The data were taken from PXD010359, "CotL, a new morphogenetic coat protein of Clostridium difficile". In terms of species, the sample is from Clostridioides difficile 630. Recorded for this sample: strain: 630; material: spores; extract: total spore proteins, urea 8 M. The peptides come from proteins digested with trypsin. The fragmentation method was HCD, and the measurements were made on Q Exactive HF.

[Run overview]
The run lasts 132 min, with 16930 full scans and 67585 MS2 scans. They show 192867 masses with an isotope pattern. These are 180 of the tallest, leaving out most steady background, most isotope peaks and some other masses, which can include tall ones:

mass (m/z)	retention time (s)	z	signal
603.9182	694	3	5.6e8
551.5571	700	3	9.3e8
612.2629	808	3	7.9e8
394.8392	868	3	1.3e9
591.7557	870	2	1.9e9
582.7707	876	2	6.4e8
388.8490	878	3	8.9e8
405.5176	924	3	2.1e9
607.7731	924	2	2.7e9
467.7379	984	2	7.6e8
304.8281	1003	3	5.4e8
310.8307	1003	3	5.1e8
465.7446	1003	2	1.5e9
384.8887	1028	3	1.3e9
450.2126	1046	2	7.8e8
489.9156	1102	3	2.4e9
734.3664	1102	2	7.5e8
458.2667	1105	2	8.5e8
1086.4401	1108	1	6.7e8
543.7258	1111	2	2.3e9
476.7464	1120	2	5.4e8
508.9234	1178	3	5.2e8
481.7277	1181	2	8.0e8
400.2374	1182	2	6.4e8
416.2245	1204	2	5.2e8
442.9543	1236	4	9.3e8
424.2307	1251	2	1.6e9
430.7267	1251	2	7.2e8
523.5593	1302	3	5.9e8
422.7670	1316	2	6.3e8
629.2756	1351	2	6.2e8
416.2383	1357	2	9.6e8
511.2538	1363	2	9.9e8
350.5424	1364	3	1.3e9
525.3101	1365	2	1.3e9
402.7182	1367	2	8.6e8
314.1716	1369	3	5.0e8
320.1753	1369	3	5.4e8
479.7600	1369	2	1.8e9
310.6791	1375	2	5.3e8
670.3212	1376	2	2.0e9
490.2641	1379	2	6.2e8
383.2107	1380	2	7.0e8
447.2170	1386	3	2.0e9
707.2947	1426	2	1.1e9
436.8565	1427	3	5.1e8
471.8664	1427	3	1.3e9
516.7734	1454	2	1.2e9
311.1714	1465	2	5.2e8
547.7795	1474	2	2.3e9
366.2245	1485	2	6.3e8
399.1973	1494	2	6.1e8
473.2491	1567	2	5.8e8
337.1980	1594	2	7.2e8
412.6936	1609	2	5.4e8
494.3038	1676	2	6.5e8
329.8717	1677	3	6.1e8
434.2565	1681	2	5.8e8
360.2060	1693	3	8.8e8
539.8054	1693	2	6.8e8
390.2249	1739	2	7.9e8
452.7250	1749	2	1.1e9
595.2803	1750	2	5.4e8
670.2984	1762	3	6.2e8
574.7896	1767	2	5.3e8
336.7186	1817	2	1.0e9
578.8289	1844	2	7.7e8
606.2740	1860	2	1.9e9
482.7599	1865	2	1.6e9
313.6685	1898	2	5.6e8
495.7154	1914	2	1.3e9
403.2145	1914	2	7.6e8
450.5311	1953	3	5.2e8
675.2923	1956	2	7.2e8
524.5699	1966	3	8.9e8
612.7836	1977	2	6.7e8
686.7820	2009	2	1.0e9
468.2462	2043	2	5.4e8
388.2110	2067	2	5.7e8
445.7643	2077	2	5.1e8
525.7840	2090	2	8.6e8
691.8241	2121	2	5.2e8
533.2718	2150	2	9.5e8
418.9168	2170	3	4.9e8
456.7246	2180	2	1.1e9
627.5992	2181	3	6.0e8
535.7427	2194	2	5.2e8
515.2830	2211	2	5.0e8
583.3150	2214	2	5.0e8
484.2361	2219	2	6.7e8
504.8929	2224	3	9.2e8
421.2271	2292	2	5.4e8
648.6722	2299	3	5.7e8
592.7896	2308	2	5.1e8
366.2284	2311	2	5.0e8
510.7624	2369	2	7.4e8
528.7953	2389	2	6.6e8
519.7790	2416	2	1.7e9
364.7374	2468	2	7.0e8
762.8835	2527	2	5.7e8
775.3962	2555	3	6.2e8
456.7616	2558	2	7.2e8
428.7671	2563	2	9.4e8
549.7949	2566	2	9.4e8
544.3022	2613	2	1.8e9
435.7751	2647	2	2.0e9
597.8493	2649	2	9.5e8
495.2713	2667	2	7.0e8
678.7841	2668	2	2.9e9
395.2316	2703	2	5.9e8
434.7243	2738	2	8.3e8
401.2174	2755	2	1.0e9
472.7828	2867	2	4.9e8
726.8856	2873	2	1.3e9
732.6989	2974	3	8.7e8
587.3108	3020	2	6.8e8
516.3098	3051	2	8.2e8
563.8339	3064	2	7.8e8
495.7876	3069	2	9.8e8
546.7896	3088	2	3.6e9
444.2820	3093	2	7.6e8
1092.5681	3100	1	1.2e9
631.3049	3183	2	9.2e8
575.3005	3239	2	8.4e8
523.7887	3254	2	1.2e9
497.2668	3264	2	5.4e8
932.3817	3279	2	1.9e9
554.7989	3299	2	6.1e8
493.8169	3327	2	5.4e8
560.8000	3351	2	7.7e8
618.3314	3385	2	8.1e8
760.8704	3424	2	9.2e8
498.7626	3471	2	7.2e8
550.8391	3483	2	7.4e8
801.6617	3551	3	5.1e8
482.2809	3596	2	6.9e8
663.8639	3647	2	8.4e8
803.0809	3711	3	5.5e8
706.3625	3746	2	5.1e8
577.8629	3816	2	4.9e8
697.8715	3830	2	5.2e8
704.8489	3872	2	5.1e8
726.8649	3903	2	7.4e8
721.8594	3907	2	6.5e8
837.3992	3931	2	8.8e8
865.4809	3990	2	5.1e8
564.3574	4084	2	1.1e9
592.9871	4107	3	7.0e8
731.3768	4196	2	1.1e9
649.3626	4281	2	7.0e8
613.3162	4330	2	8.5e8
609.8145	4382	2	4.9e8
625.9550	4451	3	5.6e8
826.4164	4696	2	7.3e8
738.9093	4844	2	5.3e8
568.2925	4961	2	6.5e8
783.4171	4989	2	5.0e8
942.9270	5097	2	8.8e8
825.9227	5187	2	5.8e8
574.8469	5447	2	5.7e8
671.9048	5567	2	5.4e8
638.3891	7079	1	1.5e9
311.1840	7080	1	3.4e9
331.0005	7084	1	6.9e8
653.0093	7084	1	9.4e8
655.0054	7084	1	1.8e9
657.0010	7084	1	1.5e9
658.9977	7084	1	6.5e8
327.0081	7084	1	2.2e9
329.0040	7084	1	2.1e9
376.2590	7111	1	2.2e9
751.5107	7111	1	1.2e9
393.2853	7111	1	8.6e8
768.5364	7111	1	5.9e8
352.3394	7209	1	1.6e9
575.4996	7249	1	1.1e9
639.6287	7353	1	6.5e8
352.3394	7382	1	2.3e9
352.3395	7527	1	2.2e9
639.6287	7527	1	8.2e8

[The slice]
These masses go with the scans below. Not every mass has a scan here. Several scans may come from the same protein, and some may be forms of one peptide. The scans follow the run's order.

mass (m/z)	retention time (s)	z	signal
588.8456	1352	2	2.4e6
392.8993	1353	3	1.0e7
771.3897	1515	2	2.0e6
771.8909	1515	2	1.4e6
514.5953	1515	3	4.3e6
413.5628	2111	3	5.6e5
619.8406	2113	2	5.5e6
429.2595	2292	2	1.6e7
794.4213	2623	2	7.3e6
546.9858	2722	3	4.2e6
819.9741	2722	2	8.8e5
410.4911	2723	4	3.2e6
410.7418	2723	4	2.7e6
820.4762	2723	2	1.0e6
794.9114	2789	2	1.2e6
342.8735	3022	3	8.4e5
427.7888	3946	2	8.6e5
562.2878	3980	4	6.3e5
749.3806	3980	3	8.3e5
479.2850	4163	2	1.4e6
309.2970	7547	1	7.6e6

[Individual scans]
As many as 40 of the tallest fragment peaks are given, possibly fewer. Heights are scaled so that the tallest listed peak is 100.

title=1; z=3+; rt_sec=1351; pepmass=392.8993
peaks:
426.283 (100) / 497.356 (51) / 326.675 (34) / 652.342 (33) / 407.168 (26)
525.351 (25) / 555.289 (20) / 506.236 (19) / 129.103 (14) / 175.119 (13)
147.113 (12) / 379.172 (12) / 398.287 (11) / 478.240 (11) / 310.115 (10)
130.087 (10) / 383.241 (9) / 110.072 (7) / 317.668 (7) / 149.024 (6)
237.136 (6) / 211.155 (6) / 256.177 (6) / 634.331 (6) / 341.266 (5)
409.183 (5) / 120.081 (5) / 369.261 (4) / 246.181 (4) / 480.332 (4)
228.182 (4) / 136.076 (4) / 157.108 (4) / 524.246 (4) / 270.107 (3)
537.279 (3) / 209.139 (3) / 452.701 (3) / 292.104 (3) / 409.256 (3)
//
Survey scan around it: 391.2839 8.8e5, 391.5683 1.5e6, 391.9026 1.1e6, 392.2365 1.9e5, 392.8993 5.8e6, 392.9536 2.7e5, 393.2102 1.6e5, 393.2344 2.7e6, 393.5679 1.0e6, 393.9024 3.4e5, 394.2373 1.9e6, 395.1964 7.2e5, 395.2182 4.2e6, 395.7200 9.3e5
Fragment ions:
110.072 → imm. H
120.081 → b(2)-NH3^2
129.103 → y(1)-H2O
130.087 → y(1)-NH3
147.113 → y(1)
209.139 → internal HV-CO
228.182 → a(2)
237.136 → internal HV
246.181 → y(2)
256.177 → b(2)
270.107 → internal PGD
310.115 → internal GDH
317.668 → y(6)-H2O^2
326.675 → y(6)^2
341.266 → a(3)
369.261 → b(3)
383.241 → y(3)
398.287 → a(4)
407.168 → internal PGDH
409.183 → internal GDHV
409.256 → b(4)-NH3
426.283 → b(4)
497.356 → a(5)
506.236 → internal PGDHV
525.351 → b(5)
537.279 → y(5)-H2O
555.289 → y(5)
634.331 → y(6)-H2O
652.342 → y(6)
Suggested sequence: RVIGVPGDHVK
Reliability: 0.99
Not ruled out: none
From: Signal peptidase I (sip2, Q188Z9)

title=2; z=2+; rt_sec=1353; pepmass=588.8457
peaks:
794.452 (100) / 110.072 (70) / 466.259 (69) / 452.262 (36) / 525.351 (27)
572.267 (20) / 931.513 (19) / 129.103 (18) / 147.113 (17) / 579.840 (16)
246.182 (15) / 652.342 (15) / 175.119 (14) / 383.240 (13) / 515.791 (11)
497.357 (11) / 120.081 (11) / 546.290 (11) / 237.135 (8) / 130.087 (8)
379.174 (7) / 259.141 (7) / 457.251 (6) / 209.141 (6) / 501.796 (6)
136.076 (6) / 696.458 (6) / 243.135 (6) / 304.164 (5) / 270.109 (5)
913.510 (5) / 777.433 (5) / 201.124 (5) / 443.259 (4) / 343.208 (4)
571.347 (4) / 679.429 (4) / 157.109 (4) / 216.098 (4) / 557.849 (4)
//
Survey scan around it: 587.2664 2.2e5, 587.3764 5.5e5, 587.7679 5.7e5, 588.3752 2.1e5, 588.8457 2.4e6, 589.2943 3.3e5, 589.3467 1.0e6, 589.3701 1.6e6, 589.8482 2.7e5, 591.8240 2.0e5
The same neutral mass as scan 1, at another charge and at about the same time. The peaks in common include scan 1's b(5), y(1), y(2), y(3) and y(6).
Fragment ions:
110.072 → imm. H
129.103 → y(1)-H2O
130.087 → y(1)-NH3
147.113 → y(1)
209.141 → internal HV-CO
237.135 → internal HV
246.182 → y(2)
270.109 → internal PGD
383.240 → y(3)
452.262 → y(9)-H2O^2
457.251 → b(9)-H2O^2
466.259 → b(9)^2
497.357 → a(5)
501.796 → y(10)-H2O^2
515.791 → b(10)^2
525.351 → b(5)
579.840 → p-H2O^2
652.342 → y(6)
679.429 → b(7)
777.433 → b(8)-NH3
794.452 → b(8)
931.513 → b(9)
Suggested sequence: RVIGVPGDHVK
Reliability: 0.99
Not ruled out: none
From: Signal peptidase I (sip2, Q188Z9)

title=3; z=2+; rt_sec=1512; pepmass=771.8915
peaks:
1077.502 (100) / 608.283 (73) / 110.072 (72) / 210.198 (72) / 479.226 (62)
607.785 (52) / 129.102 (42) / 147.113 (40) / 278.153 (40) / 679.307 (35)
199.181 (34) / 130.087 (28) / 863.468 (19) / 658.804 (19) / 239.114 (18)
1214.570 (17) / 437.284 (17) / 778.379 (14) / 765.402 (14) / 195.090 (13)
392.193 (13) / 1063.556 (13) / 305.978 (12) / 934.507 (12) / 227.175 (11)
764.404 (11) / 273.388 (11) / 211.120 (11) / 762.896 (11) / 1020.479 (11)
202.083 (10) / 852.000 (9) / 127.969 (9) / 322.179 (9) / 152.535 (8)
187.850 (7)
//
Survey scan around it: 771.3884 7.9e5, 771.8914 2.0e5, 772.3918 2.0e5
Fragment ions:
110.072 → imm. H
129.102 → y(1)-H2O
130.087 → y(1)-NH3
147.113 → y(1)
199.181 → a(2)
202.083 → internal SN
211.120 → internal TH-CO
227.175 → b(2)
239.114 → internal TH
278.153 → y(2)
392.193 → y(3)
479.226 → y(4)
607.785 → y(11)^2
608.283 → y(11)^2 isotope
679.307 → y(6)
764.404 → b(7)
765.402 → b(7) isotope
778.379 → y(7)
863.468 → b(8)
934.507 → b(9)
1020.479 → y(9)
1063.556 → b(10)
1077.502 → y(10)
1214.570 → y(11)
Suggested sequence: LLTHGNQVAESNMK via the M+1 peak
Reliability: 0.99
Not ruled out: none
From: Iron-sulfur assembly protein (CD630_36070, Q181L1)

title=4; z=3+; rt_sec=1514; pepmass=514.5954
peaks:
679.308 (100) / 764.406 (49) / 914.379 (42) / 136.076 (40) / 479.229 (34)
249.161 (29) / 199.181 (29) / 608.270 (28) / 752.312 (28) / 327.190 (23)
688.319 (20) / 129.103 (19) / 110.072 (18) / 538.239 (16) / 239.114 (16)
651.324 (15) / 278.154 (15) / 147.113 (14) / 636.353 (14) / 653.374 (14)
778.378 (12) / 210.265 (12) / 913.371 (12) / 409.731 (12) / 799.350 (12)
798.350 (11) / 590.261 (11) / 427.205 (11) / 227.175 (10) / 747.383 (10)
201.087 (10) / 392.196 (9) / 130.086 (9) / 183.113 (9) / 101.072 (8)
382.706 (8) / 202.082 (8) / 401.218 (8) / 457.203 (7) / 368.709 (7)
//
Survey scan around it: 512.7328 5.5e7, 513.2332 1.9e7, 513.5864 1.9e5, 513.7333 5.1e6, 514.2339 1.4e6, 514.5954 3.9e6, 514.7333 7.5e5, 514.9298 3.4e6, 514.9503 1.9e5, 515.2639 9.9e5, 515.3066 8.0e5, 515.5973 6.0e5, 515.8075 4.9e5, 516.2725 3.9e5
Fragment ions:
101.072 → imm. Q
110.072 → imm. H
129.103 → y(1)-H2O
130.086 → y(1)-NH3
147.113 → y(1)
199.181 → a(2)
201.087 → internal AE
202.082 → internal SN
227.175 → b(2)
239.114 → internal TH
278.154 → y(2)
382.706 → b(7)^2
392.196 → y(3)
479.229 → y(4)
590.261 → y(5)-H2O
608.270 → y(5)
636.353 → b(6)
679.308 → y(6)
747.383 → b(7)-NH3
764.406 → b(7)
778.378 → y(7)
Suggested sequence: LLTHGNQVAESNMK
Reliability: 0.99
Not ruled out: none
From: Iron-sulfur assembly protein (CD630_36070, Q181L1)

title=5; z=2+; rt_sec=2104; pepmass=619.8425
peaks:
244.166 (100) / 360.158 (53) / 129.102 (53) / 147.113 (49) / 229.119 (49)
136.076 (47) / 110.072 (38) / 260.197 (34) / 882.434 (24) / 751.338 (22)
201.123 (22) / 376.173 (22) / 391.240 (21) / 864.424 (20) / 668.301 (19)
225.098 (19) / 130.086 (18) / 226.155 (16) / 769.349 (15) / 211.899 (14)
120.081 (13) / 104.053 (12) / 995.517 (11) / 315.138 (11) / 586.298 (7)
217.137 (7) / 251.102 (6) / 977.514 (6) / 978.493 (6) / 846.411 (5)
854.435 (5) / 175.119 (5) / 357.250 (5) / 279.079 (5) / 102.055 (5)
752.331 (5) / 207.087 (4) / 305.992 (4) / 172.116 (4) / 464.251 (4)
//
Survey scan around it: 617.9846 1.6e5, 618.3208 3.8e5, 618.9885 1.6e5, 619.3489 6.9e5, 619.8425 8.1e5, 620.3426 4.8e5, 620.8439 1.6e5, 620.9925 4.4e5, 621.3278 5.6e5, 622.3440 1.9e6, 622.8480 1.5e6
Fragment ions:
102.055 → imm. E
110.072 → imm. H
129.102 → y(1)-H2O
130.086 → y(1)-NH3
147.113 → y(1)
201.123 → internal VT
207.087 → b(2)-H2O
225.098 → b(2)
226.155 → y(2)-H2O
244.166 → y(2)
357.250 → y(3)
376.173 → b(7)-H2O^2
668.301 → b(6)
751.338 → b(7)-H2O
769.349 → b(7)
854.435 → a(8)
864.424 → b(8)-H2O
882.434 → b(8)
977.514 → b(9)-H2O
978.493 → b(9)-NH3
995.517 → b(9)
Suggested sequence: HSTENVTIIPK
Reliability: 0.99
Not ruled out: none
From: Iron-sulfur assembly protein (CD630_36070, Q181L1)

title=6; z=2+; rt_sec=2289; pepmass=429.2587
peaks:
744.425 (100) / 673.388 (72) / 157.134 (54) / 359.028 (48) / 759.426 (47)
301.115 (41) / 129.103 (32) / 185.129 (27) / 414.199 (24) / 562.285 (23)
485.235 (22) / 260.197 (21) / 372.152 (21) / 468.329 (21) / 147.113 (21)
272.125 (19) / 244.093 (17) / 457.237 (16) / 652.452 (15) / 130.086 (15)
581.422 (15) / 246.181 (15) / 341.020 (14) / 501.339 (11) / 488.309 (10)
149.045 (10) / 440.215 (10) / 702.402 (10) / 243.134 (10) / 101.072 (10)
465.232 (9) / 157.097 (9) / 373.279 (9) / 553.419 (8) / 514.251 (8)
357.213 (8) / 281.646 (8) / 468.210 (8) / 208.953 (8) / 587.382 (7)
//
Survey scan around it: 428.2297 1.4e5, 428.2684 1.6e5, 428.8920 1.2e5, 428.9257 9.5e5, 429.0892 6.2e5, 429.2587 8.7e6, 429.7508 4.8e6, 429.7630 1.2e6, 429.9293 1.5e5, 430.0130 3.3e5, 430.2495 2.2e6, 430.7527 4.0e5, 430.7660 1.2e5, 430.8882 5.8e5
Fragment ions:
101.072 → imm. Q
129.103 → y(1)-H2O
130.086 → y(1)-NH3
147.113 → y(1)
157.134 → a(2)
185.129 → b(2)
244.093 → internal DQ
260.197 → y(2)
301.115 → internal GDQ
372.152 → internal AGDQ
373.279 → y(3)
414.199 → internal GDQI
468.210 → b(5)-NH3
485.235 → b(5)
501.339 → y(4)
673.388 → y(6)
744.425 → y(7)
Suggested sequence: IAGDQILK
Reliability: 0.99
Not ruled out: none
From: Iron-sulfur assembly protein (CD630_36070, Q181L1)
Probable second peptide in the scan: VGDVIEVK/2 at m/z 429.75, with b(2) 157.097, y(2) 246.181, b(3) 272.125, y(4) 488.309, y(6) 702.402, y(7) 759.426

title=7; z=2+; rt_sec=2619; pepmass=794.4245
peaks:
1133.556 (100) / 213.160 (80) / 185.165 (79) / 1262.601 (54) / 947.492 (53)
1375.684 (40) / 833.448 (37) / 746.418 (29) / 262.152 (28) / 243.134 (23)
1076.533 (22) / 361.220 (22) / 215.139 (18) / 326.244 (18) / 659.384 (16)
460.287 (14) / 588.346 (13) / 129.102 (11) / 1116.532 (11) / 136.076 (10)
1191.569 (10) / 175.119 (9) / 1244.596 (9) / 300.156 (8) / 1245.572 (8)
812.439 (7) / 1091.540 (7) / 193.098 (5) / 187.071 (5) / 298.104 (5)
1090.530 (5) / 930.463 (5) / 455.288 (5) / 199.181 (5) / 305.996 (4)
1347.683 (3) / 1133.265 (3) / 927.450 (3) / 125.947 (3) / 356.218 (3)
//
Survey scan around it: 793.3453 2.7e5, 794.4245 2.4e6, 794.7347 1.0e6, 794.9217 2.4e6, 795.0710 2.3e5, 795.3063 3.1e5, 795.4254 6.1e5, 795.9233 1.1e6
Fragment ions:
175.119 → y(1)
185.165 → a(2)
187.071 → internal EG
213.160 → b(2)
215.139 → internal LE-CO
243.134 → internal LE
262.152 → y(2)
300.156 → internal LEG
326.244 → b(3)
356.218 → internal ILE
361.220 → y(3)
455.288 → b(4)
460.287 → y(4)
588.346 → y(5)
659.384 → y(6)
746.418 → y(7)
833.448 → y(8)
930.463 → y(9)-NH3
947.492 → y(9)
1076.533 → y(10)
1116.532 → y(11)-NH3
1133.556 → y(11)
1244.596 → y(12)-H2O
1245.572 → y(12)-NH3
1262.601 → y(12)
1375.684 → y(13)
Suggested sequence: VILEGENSSAQVVSR
Reliability: 0.90
Not ruled out: none
From: Iron-sulfur assembly protein (CD630_36070, Q181L1)

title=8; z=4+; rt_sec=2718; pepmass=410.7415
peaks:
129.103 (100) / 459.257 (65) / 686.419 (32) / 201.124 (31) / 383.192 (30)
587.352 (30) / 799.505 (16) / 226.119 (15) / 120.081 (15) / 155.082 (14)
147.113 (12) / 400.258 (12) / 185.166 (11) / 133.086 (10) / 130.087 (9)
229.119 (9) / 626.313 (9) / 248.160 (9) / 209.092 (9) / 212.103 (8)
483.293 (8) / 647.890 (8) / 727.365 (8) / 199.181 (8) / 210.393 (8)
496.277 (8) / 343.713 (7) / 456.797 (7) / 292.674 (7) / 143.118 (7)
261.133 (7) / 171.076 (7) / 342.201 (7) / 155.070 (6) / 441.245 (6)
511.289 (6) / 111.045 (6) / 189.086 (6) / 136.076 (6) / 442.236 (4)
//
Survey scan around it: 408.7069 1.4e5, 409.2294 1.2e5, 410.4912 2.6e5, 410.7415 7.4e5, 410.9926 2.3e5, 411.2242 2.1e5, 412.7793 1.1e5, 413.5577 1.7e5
Fragment ions:
129.103 → y(1)-H2O
130.087 → y(1)-NH3
147.113 → y(1)
189.086 → a(2)
248.160 → y(2)
342.201 → internal IDI
343.713 → y(6)^2
383.192 → internal PGID
400.258 → y(7)^2
441.245 → y(4)-H2O
456.797 → y(8)^2
459.257 → y(4)
496.277 → internal PGIDI
587.352 → y(5)
647.890 → y(12)^2
686.419 → y(6)
727.365 → b(7)
799.505 → y(7)
Suggested sequence: TDKPGIDIIVKPNTK via the M+1 peak
Reliability: 0.99
Not ruled out: none
From: Iron-sulfur assembly protein (CD630_36070, Q181L1)

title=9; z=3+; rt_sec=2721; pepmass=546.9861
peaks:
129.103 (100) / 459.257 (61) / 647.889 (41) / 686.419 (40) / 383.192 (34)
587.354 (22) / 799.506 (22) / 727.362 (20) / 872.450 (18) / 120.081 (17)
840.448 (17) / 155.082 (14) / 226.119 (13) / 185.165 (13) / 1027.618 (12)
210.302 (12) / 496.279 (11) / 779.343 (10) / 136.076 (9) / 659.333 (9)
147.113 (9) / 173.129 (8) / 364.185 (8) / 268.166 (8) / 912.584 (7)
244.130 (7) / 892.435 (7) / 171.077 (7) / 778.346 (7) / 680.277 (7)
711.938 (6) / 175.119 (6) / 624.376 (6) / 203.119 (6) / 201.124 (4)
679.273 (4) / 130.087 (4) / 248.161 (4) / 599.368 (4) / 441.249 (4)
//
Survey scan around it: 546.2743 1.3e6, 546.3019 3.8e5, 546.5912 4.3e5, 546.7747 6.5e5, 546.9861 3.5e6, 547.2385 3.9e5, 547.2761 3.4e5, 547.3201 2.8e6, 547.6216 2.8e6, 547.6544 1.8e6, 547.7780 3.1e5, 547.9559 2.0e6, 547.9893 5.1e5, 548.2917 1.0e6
Fragment ions:
129.103 → y(1)-H2O
130.087 → y(1)-NH3
147.113 → y(1)
155.082 → internal PG
244.130 → internal DK
248.161 → y(2)
268.166 → internal PGI
364.185 → b(7)^2
383.192 → internal PGID
441.249 → y(4)-H2O
459.257 → y(4)
496.279 → internal PGIDI
587.354 → y(5)
599.368 → y(11)^2
647.889 → y(12)^2
686.419 → y(6)
711.938 → y(13)^2
727.362 → b(7)
799.506 → y(7)
840.448 → b(8)
912.584 → y(8)
1027.618 → y(9)
Suggested sequence: TDKPGIDIIVKPNTK
Reliability: 0.99
Not ruled out: none
From: Iron-sulfur assembly protein (CD630_36070, Q181L1)

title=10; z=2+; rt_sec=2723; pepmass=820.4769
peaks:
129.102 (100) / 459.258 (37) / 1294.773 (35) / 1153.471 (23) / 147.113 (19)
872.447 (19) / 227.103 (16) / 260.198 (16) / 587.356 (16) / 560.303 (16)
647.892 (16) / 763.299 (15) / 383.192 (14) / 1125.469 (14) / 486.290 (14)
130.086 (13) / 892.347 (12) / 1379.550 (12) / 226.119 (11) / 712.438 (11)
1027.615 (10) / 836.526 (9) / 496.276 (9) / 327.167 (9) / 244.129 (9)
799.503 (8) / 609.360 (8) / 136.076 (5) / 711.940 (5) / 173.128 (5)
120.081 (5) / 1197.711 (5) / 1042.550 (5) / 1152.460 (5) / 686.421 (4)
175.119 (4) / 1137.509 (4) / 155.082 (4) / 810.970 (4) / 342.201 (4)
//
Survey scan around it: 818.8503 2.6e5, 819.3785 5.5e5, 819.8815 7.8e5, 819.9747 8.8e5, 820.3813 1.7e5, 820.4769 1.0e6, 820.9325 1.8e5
Fragment ions:
129.102 → y(1)-H2O
130.086 → y(1)-NH3
147.113 → y(1)
327.167 → b(3)-H2O
342.201 → internal IDI
383.192 → internal PGID
459.258 → y(4)
496.276 → internal PGIDI
587.356 → y(5)
609.360 → internal PGIDII
647.892 → y(12)^2
686.421 → y(6)
711.940 → y(13)^2
712.438 → y(13)^2 isotope
799.503 → y(7)
810.970 → p-H2O^2
1027.615 → y(9)
1197.711 → y(11)
1294.773 → y(12)
Suggested sequence: TDKPGIDIIVKPNTK via the M+1 peak
Reliability: 0.99
Not ruled out: none
From: Iron-sulfur assembly protein (CD630_36070, Q181L1)

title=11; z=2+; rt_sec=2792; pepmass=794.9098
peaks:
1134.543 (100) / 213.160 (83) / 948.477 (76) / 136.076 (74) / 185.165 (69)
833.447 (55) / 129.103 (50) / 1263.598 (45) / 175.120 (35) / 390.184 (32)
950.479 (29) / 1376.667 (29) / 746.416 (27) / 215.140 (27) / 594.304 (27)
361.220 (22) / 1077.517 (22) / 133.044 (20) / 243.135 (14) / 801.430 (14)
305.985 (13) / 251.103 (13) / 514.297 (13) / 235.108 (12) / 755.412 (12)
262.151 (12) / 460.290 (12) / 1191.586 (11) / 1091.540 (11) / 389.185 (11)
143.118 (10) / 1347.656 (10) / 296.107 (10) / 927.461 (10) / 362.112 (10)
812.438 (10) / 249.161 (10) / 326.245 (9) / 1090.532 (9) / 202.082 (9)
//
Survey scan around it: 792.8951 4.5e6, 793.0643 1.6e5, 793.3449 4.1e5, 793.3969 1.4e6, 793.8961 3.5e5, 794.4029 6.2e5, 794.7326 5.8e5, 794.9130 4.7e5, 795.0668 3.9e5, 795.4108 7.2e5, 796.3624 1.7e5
Against scan 7, this peptide measures about 0.97 Da heavier. Shared peaks include that scan's b(2), b(3), y(1), y(2), y(3), y(4), y(7) and y(8). Moved by the same mass: that scan's y(9) to 948.477, y(10) to 1077.517, y(11) to 1134.543, y(13) to 1376.667.
Fragment ions:
175.120 → y(1)
185.165 → a(2)
213.160 → b(2)
215.140 → internal LE-CO
243.135 → internal LE
262.151 → y(2)
326.245 → b(3)
361.220 → y(3)
460.290 → y(4)
746.416 → y(7)
833.447 → y(8)
948.477 → y(9)
1077.517 → y(10)
1134.543 → y(11)
1376.667 → y(13)
Suggested sequence: VILEGEN(deam)SSAQVVSR
Reliability: 0.99
Not ruled out: none
From: Iron-sulfur assembly protein (CD630_36070, Q181L1)

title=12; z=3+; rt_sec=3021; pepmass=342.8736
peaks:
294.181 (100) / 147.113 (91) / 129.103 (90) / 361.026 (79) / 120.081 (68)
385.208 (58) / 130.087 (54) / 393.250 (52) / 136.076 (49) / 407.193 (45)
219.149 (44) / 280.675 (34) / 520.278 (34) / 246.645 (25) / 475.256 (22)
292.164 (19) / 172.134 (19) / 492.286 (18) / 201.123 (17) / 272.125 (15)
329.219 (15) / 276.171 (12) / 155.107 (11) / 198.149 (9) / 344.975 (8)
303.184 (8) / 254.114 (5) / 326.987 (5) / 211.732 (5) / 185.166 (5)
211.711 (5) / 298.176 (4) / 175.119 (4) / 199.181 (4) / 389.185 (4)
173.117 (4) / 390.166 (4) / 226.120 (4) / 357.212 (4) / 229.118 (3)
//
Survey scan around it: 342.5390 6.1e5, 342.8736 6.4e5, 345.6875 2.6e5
Fragment ions:
120.081 → imm. F
129.103 → y(1)-H2O
130.087 → y(1)-NH3
136.076 → imm. Y
147.113 → y(1)
201.123 → internal DI-CO
229.118 → internal DI
276.171 → y(2)-H2O
292.164 → b(2)
294.181 → y(2)
357.212 → internal KDI
389.185 → b(3)-H2O
390.166 → b(3)-NH3
393.250 → y(3)
407.193 → b(3)
492.286 → a(4)
520.278 → b(4)
Suggested sequence: YKDIIVFK via the M+1 peak
Reliability: 0.99
Not ruled out: none
From: Signal peptidase I (sip2, Q188Z9)

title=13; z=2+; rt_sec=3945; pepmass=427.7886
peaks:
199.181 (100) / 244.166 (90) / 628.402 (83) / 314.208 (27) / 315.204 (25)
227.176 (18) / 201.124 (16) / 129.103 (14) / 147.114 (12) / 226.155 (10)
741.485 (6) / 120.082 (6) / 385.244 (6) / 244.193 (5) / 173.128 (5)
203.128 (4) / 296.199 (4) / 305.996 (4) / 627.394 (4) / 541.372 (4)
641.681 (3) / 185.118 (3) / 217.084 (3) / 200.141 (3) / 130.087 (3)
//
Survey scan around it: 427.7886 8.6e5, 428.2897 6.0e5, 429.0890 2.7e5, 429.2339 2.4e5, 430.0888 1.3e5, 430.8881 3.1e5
Fragment ions:
129.103 → y(1)-H2O
130.087 → y(1)-NH3
147.114 → y(1)
173.128 → internal IS-CO
199.181 → a(2)
201.124 → internal IS
226.155 → y(2)-H2O
227.176 → b(2)
244.166 → y(2)
296.199 → b(3)-H2O
314.208 → b(3)
315.204 → y(3)
385.244 → internal SLLA
541.372 → y(5)
628.402 → y(6)
741.485 → y(7)
Suggested sequence: LISLLAPK
Reliability: 0.99
Not ruled out: none
From: Transglutaminase-like domain-containing protein (CD630_25070, Q182J5)

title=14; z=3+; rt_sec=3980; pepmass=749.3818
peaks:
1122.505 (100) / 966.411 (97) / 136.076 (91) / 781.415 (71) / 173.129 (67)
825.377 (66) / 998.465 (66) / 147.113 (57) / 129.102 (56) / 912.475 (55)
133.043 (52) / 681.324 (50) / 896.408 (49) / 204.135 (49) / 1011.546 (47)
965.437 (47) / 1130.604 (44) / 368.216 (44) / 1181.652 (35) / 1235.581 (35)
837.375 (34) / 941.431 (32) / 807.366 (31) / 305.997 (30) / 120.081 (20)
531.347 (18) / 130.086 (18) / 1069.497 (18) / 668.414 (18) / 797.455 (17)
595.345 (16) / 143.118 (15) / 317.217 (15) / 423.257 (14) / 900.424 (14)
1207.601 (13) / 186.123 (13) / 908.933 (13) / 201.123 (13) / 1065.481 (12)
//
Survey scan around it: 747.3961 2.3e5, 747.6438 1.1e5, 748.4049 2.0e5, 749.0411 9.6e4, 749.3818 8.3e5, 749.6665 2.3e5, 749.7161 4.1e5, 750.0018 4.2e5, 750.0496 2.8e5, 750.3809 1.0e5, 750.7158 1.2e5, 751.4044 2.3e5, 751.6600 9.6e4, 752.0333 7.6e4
Fragment ions:
129.102 → y(1)-H2O
130.086 → y(1)-NH3
136.076 → imm. Y
147.113 → y(1)
173.129 → a(2)
186.123 → y(2)-H2O
201.123 → b(2)
204.135 → y(2)
317.217 → y(3)
531.347 → y(5)
668.414 → y(6)
797.455 → y(7)
837.375 → b(7)
900.424 → b(16)-NH3^2
908.933 → b(16)^2
912.475 → y(8)
966.411 → b(8)
1011.546 → y(9)
1065.481 → b(9)
1122.505 → b(10)
1181.652 → y(11)
1207.601 → a(11)
1235.581 → b(11)
Suggested sequence: SLDSRYDEVGLVDEHTILGK
Reliability: 0.99
Not ruled out: none
From: Signal peptidase I (sip2, Q188Z9)

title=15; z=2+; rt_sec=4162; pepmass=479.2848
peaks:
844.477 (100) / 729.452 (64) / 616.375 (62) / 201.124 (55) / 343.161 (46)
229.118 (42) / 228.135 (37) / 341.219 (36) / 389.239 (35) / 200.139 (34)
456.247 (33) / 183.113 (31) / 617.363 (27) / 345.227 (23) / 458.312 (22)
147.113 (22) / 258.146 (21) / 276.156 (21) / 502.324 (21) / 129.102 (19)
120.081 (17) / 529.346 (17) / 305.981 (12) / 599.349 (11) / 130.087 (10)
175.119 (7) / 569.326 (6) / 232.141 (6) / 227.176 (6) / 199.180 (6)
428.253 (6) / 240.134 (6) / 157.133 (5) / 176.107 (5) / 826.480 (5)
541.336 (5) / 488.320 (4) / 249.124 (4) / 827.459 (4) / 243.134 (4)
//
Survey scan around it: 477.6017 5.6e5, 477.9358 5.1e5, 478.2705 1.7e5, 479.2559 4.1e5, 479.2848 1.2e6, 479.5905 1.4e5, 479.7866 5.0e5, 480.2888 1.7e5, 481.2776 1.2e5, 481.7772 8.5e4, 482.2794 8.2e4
Fragment ions:
129.102 → y(1)-H2O
130.087 → y(1)-NH3
147.113 → y(1)
199.180 → internal LL-CO
200.139 → internal LN-CO
201.124 → a(2)
227.176 → internal LL
228.135 → internal LN
229.118 → b(2)
243.134 → internal LE
258.146 → y(2)-H2O
276.156 → y(2)
341.219 → internal LNL
343.161 → internal DLN
389.239 → y(3)
428.253 → a(4)
456.247 → b(4)
502.324 → y(4)
541.336 → a(5)
569.326 → b(5)
729.452 → y(6)
827.459 → y(7)-NH3
844.477 → y(7)
Suggested sequence: IDLNLLEK
Reliability: 0.99
Not ruled out: none
From: Iron-sulfur assembly protein (CD630_36070, Q181L1)

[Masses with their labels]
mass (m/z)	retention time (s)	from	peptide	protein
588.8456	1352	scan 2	RVIGVPGDHVK	sip2
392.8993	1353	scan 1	RVIGVPGDHVK	sip2
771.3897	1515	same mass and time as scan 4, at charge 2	LLTHGNQVAESNMK	Iron-sulfur assembly protein (Q181L1)
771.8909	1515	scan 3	LLTHGNQVAESNMK via the M+1 peak	Iron-sulfur assembly protein (Q181L1)
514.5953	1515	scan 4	LLTHGNQVAESNMK	Iron-sulfur assembly protein (Q181L1)
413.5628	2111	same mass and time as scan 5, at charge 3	HSTENVTIIPK	Iron-sulfur assembly protein (Q181L1)
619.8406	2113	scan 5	HSTENVTIIPK	Iron-sulfur assembly protein (Q181L1)
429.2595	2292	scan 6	IAGDQILK	Iron-sulfur assembly protein (Q181L1)
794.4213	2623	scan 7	VILEGENSSAQVVSR	Iron-sulfur assembly protein (Q181L1)
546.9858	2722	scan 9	TDKPGIDIIVKPNTK	Iron-sulfur assembly protein (Q181L1)
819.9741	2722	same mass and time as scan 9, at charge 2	TDKPGIDIIVKPNTK	Iron-sulfur assembly protein (Q181L1)
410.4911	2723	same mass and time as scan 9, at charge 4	TDKPGIDIIVKPNTK	Iron-sulfur assembly protein (Q181L1)
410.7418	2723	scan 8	TDKPGIDIIVKPNTK via the M+1 peak	Iron-sulfur assembly protein (Q181L1)
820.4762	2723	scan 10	TDKPGIDIIVKPNTK via the M+1 peak	Iron-sulfur assembly protein (Q181L1)
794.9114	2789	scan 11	VILEGEN(deam)SSAQVVSR	Iron-sulfur assembly protein (Q181L1)
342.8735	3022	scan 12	YKDIIVFK via the M+1 peak	sip2
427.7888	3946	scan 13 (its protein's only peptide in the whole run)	LISLLAPK	Transglutaminase-like domain-containing protein (Q182J5) (rests on one peptide)
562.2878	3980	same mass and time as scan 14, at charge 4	SLDSRYDEVGLVDEHTILGK	sip2
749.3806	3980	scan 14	SLDSRYDEVGLVDEHTILGK	sip2
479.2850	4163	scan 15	IDLNLLEK	Iron-sulfur assembly protein (Q181L1)
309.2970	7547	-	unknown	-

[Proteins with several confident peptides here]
- Scans 1, 2, 12 and 14: 3 peptides of Signal peptidase I (sip2, Q188Z9). These scans cover residues 64-71, 87-97 and 144-163 of its 178 residues.
- Scans 3, 4, 5, 6, 7, 8, 9, 10, 11 and 15: 6 peptides of Iron-sulfur assembly protein (CD630_36070, Q181L1). These scans cover residues 4-11, 35-60, 188-216 and 277-284 of its 305 residues.